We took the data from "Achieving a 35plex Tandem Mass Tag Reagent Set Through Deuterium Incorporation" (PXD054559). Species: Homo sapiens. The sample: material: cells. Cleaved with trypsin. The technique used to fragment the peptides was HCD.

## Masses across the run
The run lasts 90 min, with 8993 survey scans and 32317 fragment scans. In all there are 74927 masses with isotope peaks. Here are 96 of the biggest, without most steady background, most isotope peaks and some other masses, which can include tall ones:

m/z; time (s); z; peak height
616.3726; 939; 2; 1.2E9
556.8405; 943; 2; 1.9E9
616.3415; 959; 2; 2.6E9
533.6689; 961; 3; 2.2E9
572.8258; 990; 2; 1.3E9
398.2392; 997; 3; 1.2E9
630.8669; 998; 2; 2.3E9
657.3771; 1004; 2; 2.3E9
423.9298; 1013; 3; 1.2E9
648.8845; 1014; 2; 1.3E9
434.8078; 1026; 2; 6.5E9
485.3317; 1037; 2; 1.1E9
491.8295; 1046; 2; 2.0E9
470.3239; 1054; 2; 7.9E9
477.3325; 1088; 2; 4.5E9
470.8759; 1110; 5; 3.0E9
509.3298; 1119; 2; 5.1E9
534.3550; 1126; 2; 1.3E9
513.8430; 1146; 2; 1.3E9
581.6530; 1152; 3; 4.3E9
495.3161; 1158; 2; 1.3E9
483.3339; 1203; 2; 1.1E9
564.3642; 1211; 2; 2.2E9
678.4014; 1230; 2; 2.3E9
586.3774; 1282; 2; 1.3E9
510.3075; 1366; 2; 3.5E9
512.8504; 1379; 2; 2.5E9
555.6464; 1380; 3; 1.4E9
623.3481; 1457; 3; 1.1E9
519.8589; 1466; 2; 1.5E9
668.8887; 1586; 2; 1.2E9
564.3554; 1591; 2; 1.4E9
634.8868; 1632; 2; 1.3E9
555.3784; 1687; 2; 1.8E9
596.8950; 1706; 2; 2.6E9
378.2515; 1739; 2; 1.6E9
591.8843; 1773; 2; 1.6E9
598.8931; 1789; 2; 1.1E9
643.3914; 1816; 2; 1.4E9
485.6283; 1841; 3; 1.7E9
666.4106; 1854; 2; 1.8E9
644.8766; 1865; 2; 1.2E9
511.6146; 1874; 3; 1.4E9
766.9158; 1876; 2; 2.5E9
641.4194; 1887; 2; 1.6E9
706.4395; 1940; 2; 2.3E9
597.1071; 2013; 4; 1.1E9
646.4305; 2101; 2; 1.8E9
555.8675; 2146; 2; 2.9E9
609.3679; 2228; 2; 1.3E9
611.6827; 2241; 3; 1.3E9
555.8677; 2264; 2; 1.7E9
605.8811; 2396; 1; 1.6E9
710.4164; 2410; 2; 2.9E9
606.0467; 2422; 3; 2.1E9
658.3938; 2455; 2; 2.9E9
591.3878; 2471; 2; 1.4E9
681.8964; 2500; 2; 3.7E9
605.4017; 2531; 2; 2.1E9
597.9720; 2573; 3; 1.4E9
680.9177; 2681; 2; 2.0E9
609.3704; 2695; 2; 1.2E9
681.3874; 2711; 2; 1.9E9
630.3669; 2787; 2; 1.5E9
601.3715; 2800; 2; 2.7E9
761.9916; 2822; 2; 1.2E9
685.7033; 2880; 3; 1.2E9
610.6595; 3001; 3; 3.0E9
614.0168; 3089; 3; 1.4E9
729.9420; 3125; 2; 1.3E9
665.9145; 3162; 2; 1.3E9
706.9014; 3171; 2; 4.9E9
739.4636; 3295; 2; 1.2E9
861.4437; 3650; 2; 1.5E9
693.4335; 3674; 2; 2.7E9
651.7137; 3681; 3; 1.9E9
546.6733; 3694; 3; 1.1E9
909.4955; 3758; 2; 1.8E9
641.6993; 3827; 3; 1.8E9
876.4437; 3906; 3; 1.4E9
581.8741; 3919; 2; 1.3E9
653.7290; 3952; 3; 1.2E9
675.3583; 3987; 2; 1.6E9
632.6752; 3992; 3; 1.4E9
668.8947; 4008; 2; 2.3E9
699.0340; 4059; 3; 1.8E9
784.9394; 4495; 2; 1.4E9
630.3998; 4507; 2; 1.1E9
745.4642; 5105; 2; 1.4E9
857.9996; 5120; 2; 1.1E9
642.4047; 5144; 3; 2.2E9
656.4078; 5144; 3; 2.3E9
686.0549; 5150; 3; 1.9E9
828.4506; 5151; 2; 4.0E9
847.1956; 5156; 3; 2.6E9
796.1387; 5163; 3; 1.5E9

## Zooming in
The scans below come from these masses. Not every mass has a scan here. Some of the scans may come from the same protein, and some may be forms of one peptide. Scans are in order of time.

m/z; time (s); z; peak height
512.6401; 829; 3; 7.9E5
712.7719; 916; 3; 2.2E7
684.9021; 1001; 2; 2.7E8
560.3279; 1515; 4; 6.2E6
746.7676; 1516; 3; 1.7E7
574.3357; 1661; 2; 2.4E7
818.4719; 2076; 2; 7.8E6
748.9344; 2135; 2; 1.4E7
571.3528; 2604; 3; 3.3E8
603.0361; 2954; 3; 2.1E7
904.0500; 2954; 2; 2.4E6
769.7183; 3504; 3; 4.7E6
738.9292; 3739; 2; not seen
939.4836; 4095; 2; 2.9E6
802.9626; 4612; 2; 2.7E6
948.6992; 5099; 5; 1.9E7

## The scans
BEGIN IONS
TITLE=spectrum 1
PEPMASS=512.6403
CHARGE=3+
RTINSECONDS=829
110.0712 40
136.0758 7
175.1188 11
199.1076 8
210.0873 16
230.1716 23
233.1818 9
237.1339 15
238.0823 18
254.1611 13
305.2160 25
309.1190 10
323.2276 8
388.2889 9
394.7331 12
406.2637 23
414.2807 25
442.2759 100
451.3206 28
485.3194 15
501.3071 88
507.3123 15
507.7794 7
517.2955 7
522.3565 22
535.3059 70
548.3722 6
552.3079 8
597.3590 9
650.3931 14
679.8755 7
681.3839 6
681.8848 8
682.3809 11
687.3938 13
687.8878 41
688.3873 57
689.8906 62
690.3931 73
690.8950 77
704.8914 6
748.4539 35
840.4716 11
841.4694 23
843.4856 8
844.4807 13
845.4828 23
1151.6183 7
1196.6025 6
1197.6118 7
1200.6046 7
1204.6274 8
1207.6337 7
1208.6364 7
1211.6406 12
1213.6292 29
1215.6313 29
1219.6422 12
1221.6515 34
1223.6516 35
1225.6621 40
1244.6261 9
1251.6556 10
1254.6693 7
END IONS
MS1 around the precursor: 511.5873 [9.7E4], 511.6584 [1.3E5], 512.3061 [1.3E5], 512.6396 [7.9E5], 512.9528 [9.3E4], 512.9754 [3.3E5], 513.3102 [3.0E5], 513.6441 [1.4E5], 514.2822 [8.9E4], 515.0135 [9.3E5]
Likeliest peptide: [TMTpro]-TEPRPEAK[TMTpro] (medium, 75%)
Fragment annotation: 451.3206 is y1; 522.3565 is y2; 748.4539 is y4; 501.3071 is y6++; 406.2637 is b1; 535.3059 is b2; 394.7331 is b4++; 507.7794 is b6++; 517.2955 is b2-H2O; 507.3123 is a2; 305.2160 is intact tag

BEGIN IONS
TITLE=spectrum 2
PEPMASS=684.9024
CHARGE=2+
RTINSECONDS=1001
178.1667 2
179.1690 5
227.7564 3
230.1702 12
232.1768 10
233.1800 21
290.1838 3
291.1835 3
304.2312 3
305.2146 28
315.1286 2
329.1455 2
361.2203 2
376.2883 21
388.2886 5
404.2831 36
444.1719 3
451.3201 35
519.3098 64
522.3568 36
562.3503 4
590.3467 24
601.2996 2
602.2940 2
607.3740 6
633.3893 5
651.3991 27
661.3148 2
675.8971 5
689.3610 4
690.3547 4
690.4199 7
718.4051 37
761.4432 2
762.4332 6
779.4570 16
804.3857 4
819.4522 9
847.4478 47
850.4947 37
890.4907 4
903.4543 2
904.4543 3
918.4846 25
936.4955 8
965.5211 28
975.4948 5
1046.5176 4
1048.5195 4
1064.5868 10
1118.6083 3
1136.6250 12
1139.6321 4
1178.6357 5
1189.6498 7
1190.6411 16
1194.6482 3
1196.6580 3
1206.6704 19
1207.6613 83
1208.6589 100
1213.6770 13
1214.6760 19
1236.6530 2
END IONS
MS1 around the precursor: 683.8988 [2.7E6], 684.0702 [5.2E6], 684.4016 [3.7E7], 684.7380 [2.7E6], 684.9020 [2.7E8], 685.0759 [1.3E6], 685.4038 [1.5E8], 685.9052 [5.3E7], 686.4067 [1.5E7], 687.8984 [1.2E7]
Likeliest peptide: [TMTpro]-VDAQEAK[TMTpro] (high, 99%)
Fragment annotation: 451.3201 is y1; 522.3568 is y2; 651.3991 is y3; 779.4570 is y4; 850.4947 is y5; 965.5211 is y6; 404.2831 is b1; 519.3098 is b2; 590.3467 is b3; 718.4051 is b4; 847.4478 is b5; 918.4846 is b6; 633.3893 is y3-H2O; 761.4432 is y4-H2O; 762.4332 is y4-NH3; 376.2883 is a1; 562.3503 is a3; 819.4522 is a5; 890.4907 is a6; 675.8971 is precursor-H2O++; 315.1286 is internal DAQ; 329.1455 is internal AQE; 444.1719 is internal DAQE; 305.2146 is intact tag

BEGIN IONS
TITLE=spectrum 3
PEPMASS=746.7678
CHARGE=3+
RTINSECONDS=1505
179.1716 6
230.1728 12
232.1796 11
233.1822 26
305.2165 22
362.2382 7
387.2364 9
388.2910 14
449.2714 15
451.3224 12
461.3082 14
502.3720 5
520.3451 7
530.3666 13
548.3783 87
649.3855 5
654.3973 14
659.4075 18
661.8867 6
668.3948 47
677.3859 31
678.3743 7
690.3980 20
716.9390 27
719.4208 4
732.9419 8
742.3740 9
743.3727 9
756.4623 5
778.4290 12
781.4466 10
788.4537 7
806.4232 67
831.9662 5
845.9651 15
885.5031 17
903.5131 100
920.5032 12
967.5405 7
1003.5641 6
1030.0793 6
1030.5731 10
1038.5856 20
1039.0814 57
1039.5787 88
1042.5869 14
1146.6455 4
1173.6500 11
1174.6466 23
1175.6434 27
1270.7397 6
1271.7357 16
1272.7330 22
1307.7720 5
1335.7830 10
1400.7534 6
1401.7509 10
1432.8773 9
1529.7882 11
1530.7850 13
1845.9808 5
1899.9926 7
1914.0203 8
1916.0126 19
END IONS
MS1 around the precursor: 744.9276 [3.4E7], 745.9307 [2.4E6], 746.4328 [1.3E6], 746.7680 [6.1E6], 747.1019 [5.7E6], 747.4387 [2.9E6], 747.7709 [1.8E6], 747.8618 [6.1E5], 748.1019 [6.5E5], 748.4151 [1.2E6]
Likeliest peptide: [TMTpro]-GSVEEPK[TMTpro]PEEPK[TMTpro] (high, 99%)
Fragment annotation: 451.3224 is y1; 548.3783 is y2; 903.5131 is y5; 1432.8773 is y7; 716.9390 is y7++; 362.2382 is b1; 449.2714 is b2; 677.3859 is b4; 806.4232 is b5; 1335.7830 is b7; 668.3948 is b7++; 781.4466 is b9++; 845.9651 is b10++; 530.3666 is y2-H2O; 659.4075 is y3-H2O; 788.4537 is y4-H2O; 885.5031 is y5-H2O; 520.3451 is a3; 649.3855 is a4; 778.4290 is a5; 756.4623 is internal EPK[TMTpro]P; 305.2165 is intact tag

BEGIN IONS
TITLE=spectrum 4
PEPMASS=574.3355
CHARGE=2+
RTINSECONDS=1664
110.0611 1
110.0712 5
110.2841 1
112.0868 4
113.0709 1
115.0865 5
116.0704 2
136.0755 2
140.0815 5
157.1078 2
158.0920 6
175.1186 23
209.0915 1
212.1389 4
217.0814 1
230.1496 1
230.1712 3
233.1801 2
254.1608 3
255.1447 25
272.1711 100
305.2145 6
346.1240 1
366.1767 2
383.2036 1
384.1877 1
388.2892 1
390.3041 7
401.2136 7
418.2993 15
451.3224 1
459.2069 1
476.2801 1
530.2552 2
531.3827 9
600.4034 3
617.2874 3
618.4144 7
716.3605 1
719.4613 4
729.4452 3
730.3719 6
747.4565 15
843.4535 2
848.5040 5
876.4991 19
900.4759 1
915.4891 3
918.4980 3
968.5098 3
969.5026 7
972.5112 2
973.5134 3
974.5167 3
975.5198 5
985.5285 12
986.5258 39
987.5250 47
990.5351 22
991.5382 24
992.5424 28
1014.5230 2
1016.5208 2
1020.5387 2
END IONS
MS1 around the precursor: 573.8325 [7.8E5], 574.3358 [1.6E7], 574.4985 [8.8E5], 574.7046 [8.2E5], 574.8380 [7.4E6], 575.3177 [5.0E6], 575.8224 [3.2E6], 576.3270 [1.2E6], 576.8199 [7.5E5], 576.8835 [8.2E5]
Likeliest peptide: [TMTpro]-ILSEEPR (high, 99%)
Fragment annotation: 175.1186 is y1; 272.1711 is y2; 401.2136 is y3; 530.2552 is y4; 617.2874 is y5; 730.3719 is y6; 418.2993 is b1; 531.3827 is b2; 618.4144 is b3; 747.4565 is b4; 876.4991 is b5; 157.1078 is y1-H2O; 158.0920 is y1-NH3; 254.1608 is y2-H2O; 255.1447 is y2-NH3; 383.2036 is y3-H2O; 384.1877 is y3-NH3; 600.4034 is b3-H2O; 729.4452 is b4-H2O; 390.3041 is a1; 719.4613 is a4; 848.5040 is a5; 217.0814 is internal SE; 346.1240 is internal SEE; 459.2069 is internal LSEE; 112.0868 is imm R-NH3; 305.2145 is intact tag

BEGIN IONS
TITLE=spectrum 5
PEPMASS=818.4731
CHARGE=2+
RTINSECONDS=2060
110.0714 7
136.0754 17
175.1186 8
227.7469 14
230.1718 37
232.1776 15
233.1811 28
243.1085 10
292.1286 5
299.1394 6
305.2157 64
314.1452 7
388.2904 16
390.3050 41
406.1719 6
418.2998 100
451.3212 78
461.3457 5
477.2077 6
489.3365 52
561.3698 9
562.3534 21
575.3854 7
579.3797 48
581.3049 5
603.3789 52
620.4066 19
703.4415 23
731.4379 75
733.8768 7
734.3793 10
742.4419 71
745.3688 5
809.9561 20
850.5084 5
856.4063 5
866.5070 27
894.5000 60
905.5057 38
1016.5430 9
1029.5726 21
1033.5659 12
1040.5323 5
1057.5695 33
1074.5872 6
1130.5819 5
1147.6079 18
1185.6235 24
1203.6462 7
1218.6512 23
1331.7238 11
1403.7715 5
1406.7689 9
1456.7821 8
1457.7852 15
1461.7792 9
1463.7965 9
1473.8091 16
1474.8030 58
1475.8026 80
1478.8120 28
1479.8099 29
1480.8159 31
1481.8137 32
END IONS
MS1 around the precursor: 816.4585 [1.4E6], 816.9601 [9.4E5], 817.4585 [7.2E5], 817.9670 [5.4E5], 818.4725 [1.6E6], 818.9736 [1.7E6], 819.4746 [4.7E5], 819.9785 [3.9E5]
Likeliest peptide: [TMTpro]-LANQYYQK[TMTpro] (high, 99%)
Fragment annotation: 451.3212 is y1; 579.3797 is y2; 742.4419 is y3; 905.5057 is y4; 1033.5659 is y5; 1147.6079 is y6; 1218.6512 is y7; 418.2998 is b1; 489.3365 is b2; 603.3789 is b3; 731.4379 is b4; 894.5000 is b5; 1057.5695 is b6; 1185.6235 is b7; 561.3698 is y2-H2O; 562.3534 is y2-NH3; 1016.5430 is y5-NH3; 1130.5819 is y6-NH3; 1040.5323 is b6-NH3; 390.3050 is a1; 461.3457 is a2; 575.3854 is a3; 703.4415 is a4; 866.5070 is a5; 1029.5726 is a6; 809.9561 is precursor-NH3++; 243.1085 is internal NQ; 292.1286 is internal QY; 314.1452 is internal ANQ; 406.1719 is internal NQY; 477.2077 is internal ANQY; 136.0754 is imm Y; 305.2157 is intact tag

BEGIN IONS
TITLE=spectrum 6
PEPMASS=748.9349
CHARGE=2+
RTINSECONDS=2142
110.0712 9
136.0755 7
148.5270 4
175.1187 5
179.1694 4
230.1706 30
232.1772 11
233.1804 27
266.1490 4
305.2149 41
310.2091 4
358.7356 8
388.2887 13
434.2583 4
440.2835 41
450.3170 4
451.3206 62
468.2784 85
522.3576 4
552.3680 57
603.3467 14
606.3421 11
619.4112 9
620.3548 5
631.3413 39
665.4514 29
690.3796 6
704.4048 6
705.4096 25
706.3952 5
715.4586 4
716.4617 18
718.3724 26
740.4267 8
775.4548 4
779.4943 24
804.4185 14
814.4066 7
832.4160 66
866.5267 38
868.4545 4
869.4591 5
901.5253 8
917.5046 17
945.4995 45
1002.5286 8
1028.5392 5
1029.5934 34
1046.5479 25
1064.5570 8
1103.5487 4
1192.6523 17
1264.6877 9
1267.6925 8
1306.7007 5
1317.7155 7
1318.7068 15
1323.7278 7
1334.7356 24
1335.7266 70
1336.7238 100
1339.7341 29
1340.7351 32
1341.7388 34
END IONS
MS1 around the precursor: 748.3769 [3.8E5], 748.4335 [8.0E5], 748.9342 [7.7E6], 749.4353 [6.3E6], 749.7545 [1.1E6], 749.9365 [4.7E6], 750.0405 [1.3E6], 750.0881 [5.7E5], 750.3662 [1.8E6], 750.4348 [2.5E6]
Likeliest peptide: [TMTpro]-YYSNLTK[TMTpro] (high, 99%)
Fragment annotation: 451.3206 is y1; 552.3680 is y2; 665.4514 is y3; 779.4943 is y4; 866.5267 is y5; 1029.5934 is y6; 468.2784 is b1; 631.3413 is b2; 718.3724 is b3; 832.4160 is b4; 945.4995 is b5; 1046.5479 is b6; 814.4066 is b4-H2O; 1028.5392 is b6-H2O; 440.2835 is a1; 603.3467 is a2; 690.3796 is a3; 804.4185 is a4; 917.5046 is a5; 740.4267 is precursor-NH3++; 136.0755 is imm Y; 305.2149 is intact tag

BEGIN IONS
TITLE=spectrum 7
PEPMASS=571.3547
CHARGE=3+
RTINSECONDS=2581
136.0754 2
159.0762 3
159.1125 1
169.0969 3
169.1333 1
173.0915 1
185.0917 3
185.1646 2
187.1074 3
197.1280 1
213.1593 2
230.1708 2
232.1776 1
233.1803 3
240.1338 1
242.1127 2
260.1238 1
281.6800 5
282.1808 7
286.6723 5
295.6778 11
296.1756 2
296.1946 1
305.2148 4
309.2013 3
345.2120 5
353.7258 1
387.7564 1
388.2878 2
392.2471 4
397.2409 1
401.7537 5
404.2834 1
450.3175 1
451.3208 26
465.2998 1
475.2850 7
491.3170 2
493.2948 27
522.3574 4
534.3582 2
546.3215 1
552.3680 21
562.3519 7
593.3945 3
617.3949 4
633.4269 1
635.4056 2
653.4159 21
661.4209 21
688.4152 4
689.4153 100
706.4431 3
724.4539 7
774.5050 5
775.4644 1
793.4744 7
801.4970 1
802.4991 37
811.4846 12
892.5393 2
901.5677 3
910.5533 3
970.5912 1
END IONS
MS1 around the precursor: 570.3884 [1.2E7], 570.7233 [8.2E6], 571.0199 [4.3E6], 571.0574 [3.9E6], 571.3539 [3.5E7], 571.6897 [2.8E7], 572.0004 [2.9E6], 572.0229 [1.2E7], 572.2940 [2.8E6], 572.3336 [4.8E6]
Likeliest peptide: [TMTpro]-STPVIVSATTK[TMTpro] (high, 99%)
Fragment annotation: 451.3208 is y1; 552.3680 is y2; 653.4159 is y3; 724.4539 is y4; 811.4846 is y5; 910.5533 is y6; 392.2471 is b1; 493.2948 is b2; 689.4153 is b4; 802.4991 is b5; 901.5677 is b6; 534.3582 is y2-H2O; 635.4056 is y3-H2O; 706.4431 is y4-H2O; 353.7258 is y4-H2O++; 793.4744 is y5-H2O; 397.2409 is y5-H2O++; 892.5393 is y6-H2O; 475.2850 is b2-H2O; 970.5912 is b7-H2O; 465.2998 is a2; 562.3519 is a3; 661.4209 is a4; 774.5050 is a5; 159.0762 is internal SA; 159.1125 is internal VS-CO; 169.0969 is internal VS-H2O; 169.1333 is internal PV-CO; 173.0915 is internal AT; 185.1646 is internal VI-CO; 187.1074 is internal VS; 197.1280 is internal PV; 213.1593 is internal VI; 242.1127 is internal SAT-H2O; 260.1238 is internal SAT; 305.2148 is intact tag

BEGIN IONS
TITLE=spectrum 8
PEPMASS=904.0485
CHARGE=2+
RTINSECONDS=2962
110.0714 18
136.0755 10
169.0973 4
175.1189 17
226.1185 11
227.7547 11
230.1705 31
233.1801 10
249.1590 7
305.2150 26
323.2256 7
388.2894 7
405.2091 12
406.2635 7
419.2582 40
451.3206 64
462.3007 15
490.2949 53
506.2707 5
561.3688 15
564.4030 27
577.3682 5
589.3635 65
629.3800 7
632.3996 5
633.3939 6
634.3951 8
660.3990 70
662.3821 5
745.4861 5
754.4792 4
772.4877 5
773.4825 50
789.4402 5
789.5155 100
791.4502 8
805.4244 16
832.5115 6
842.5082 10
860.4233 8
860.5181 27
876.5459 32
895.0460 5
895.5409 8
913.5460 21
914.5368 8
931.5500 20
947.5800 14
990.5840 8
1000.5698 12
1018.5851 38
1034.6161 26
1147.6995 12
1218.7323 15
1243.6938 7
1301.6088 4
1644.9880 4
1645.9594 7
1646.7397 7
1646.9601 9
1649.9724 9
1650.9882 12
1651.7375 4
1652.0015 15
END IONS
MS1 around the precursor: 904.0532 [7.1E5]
Likeliest peptide: [TMTpro]-NAVALSASPQLK[TMTpro] (high, 99%)
Fragment annotation: 451.3206 is y1; 564.4030 is y2; 789.5155 is y4; 876.5459 is y5; 947.5800 is y6; 1034.6161 is y7; 1147.6995 is y8; 1218.7323 is y9; 419.2582 is b1; 490.2949 is b2; 589.3635 is b3; 660.3990 is b4; 773.4825 is b5; 860.5181 is b6; 931.5500 is b7; 1018.5851 is b8; 1243.6938 is b10; 772.4877 is y4-NH3; 842.5082 is b6-H2O; 913.5460 is b7-H2O; 1000.5698 is b8-H2O; 462.3007 is a2; 561.3688 is a3; 745.4861 is a5; 990.5840 is a8; 895.0460 is precursor-H2O++; 895.5409 is precursor-NH3++; 226.1185 is internal PQ; 305.2150 is intact tag

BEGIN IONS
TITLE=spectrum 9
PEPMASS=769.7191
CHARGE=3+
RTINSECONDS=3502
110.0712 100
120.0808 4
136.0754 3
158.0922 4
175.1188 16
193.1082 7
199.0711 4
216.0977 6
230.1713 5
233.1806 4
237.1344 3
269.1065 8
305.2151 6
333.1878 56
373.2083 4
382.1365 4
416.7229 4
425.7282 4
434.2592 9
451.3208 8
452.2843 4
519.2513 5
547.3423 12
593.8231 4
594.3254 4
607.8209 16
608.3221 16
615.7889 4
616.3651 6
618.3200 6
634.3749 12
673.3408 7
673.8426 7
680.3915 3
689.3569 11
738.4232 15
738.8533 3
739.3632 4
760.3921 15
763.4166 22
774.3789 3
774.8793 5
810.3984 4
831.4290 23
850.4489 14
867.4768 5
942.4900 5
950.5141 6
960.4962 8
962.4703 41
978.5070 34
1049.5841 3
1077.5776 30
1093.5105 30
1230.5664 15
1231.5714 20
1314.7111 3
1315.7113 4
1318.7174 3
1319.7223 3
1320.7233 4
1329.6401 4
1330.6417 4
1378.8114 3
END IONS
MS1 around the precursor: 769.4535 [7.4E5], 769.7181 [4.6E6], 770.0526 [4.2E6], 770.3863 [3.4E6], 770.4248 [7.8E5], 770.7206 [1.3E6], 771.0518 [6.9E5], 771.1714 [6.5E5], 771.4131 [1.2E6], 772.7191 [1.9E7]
Likeliest peptide: [TMTpro]-ELSESQVHMMAAAVADGTR (high, 99%)
Fragment annotation: 175.1188 is y1; 333.1878 is y3; 519.2513 is y5; 618.3200 is y6; 689.3569 is y7; 760.3921 is y8; 831.4290 is y9; 962.4703 is y10; 1093.5105 is y11; 1230.5664 is y12; 615.7889 is y12++; 1329.6401 is y13; 434.2592 is b1; 547.3423 is b2; 634.3749 is b3; 763.4166 is b4; 850.4489 is b5; 978.5070 is b6; 1077.5776 is b7; 607.8209 is b8++; 673.3408 is b9++; 738.8533 is b10++; 774.3789 is b11++; 158.0922 is y1-NH3; 216.0977 is y4-NH3++; 616.3651 is b3-H2O; 960.4962 is b6-H2O; 950.5141 is a6; 1049.5841 is a7; 237.1344 is internal VH; 269.1065 is internal HM; 110.0712 is imm H; 305.2151 is intact tag; 608.3221 is b8++ M+1; 673.8426 is b9++ M+1; 774.8793 is b11++ M+1; 1231.5714 is y12 M+1; 1330.6417 is y13 M+1

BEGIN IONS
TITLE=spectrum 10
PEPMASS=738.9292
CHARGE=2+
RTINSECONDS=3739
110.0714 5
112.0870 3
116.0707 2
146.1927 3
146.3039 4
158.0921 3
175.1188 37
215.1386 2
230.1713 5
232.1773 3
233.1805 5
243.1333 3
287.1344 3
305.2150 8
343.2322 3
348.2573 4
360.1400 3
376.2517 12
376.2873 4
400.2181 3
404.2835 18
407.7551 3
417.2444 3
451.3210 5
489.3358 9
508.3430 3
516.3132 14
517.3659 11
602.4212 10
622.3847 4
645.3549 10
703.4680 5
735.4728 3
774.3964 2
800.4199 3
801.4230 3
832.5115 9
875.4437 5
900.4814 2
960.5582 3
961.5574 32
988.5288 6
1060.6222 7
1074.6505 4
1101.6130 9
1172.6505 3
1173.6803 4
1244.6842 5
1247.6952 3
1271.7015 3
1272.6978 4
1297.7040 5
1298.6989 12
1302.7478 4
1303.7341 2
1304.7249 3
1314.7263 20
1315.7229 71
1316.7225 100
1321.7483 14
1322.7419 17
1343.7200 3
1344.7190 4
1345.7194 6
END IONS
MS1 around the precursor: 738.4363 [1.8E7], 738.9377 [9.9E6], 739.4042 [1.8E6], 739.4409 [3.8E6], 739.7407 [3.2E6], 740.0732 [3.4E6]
Likeliest peptide: [TMTpro]-ALLTEEVLER (fairly high, 90%)
Fragment annotation: 175.1188 is y1; 417.2444 is y3; 516.3132 is y4; 645.3549 is y5; 774.3964 is y6; 875.4437 is y7; 988.5288 is y8; 1101.6130 is y9; 376.2517 is b1; 489.3358 is b2; 602.4212 is b3; 703.4680 is b4; 832.5115 is b5; 961.5574 is b6; 1060.6222 is b7; 1302.7478 is b9; 158.0921 is y1-NH3; 287.1344 is y2-NH3; 400.2181 is y3-NH3; 348.2573 is a1; 360.1400 is internal TEE; 112.0870 is imm R-NH3; 305.2150 is intact tag

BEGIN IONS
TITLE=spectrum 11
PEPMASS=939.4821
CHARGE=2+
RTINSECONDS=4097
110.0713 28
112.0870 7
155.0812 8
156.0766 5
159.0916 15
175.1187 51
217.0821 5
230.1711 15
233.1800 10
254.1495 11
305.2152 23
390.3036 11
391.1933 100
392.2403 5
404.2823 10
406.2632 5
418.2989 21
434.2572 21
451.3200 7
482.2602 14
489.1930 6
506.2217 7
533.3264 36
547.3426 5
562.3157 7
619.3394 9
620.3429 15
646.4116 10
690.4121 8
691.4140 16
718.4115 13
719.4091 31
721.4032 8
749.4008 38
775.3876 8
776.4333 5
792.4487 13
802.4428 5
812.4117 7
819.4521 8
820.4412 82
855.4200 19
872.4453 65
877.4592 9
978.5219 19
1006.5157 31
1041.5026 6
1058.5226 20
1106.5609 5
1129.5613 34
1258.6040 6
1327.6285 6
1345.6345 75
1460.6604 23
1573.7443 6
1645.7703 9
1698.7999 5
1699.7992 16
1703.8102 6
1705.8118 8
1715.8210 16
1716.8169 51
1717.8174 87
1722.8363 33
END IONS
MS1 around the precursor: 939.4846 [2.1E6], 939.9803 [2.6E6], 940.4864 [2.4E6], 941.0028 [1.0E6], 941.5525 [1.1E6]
Likeliest peptide: [TMTpro]-LDSEAWPGVLDSER (high, 99%)
Fragment annotation: 175.1187 is y1; 391.1933 is y3; 506.2217 is y4; 775.3876 is y7; 872.4453 is y8; 1058.5226 is y9; 1129.5613 is y10; 1258.6040 is y11; 1345.6345 is y12; 1460.6604 is y13; 418.2989 is b1; 533.3264 is b2; 749.4008 is b4; 820.4412 is b5; 1006.5157 is b6; 489.1930 is y4-NH3; 855.4200 is y8-NH3; 1041.5026 is y9-NH3; 1327.6285 is y12-H2O; 390.3036 is a1; 721.4032 is a4; 978.5219 is a6; 155.0812 is internal PG; 217.0821 is internal SE; 254.1495 is internal PGV; 482.2602 is internal PGVLD; 112.0870 is imm R-NH3; 159.0916 is imm W; 305.2152 is intact tag

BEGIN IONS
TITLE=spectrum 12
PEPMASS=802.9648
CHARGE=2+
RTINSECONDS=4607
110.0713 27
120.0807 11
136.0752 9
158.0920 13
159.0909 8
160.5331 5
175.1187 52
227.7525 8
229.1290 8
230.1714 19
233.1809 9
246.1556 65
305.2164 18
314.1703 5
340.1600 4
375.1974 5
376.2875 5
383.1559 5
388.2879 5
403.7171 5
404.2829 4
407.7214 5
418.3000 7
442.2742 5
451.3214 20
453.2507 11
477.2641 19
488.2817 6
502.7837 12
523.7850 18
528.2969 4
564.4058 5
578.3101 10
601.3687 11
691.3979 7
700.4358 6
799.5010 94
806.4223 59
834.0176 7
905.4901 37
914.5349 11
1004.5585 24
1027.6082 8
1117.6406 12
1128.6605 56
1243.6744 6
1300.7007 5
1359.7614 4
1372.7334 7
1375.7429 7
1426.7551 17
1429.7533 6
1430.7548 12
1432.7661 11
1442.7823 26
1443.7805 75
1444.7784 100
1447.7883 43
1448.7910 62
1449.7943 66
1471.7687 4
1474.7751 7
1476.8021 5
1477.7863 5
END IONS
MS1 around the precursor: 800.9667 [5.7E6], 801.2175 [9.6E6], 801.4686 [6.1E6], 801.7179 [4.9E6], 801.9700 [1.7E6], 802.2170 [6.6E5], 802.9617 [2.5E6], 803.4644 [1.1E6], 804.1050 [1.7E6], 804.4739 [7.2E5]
Likeliest peptide: [TMTpro]-GDTLDVVLLEAR (high, 99%)
Fragment annotation: 175.1187 is y1; 246.1556 is y2; 375.1974 is y3; 488.2817 is y4; 601.3687 is y5; 700.4358 is y6; 799.5010 is y7; 914.5349 is y8; 1027.6082 is y9; 1128.6605 is y10; 1243.6744 is y11; 477.2641 is b2; 578.3101 is b3; 691.3979 is b4; 806.4223 is b5; 905.4901 is b6; 1004.5585 is b7; 1117.6406 is b8; 1359.7614 is b10; 158.0920 is y1-NH3; 229.1290 is y2-NH3; 314.1703 is internal DVV; 305.2164 is intact tag

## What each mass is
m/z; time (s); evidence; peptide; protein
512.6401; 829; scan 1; [TMTpro]-TEPRPEAK[TMTpro] (uncertain); TOPBP1, if the peptide is right
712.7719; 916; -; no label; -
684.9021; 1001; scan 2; [TMTpro]-VDAQEAK[TMTpro]; AKAP12
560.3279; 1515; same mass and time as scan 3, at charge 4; [TMTpro]-GSVEEPK[TMTpro]PEEPK[TMTpro]; AKAP12
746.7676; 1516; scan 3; [TMTpro]-GSVEEPK[TMTpro]PEEPK[TMTpro]; AKAP12
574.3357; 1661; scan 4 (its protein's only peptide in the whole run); [TMTpro]-ILSEEPR; UNK (rests on one peptide)
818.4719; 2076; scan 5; [TMTpro]-LANQYYQK[TMTpro]; EEF2K
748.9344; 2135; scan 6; [TMTpro]-YYSNLTK[TMTpro]; EEF2K
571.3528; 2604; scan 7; [TMTpro]-STPVIVSATTK[TMTpro]; AKAP12
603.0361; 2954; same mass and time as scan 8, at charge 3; [TMTpro]-NAVALSASPQLK[TMTpro]; TOPBP1
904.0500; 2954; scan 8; [TMTpro]-NAVALSASPQLK[TMTpro]; TOPBP1
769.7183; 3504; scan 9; [TMTpro]-ELSESQVHMMAAAVADGTR; AKAP12
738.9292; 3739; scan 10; [TMTpro]-ALLTEEVLER; AKAP12
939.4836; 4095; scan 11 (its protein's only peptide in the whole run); [TMTpro]-LDSEAWPGVLDSER; WWC1 (rests on one peptide)
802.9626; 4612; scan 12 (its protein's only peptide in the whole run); [TMTpro]-GDTLDVVLLEAR; TAF3 (rests on one peptide)
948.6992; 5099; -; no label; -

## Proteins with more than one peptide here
- Scans 2, 3, 7, 9 and 10: 5 peptides of A-kinase anchor protein 12 (AKAP12, Q02952). These scans cover residues 659-670, 883-901, 930-939, 1096-1102 and 1483-1493 of its 1782 residues.
- Scans 5 and 6: 2 peptides of Eukaryotic elongation factor 2 kinase (EEF2K, O00418). These scans cover residues 59-65 and 708-715 of its 725 residues.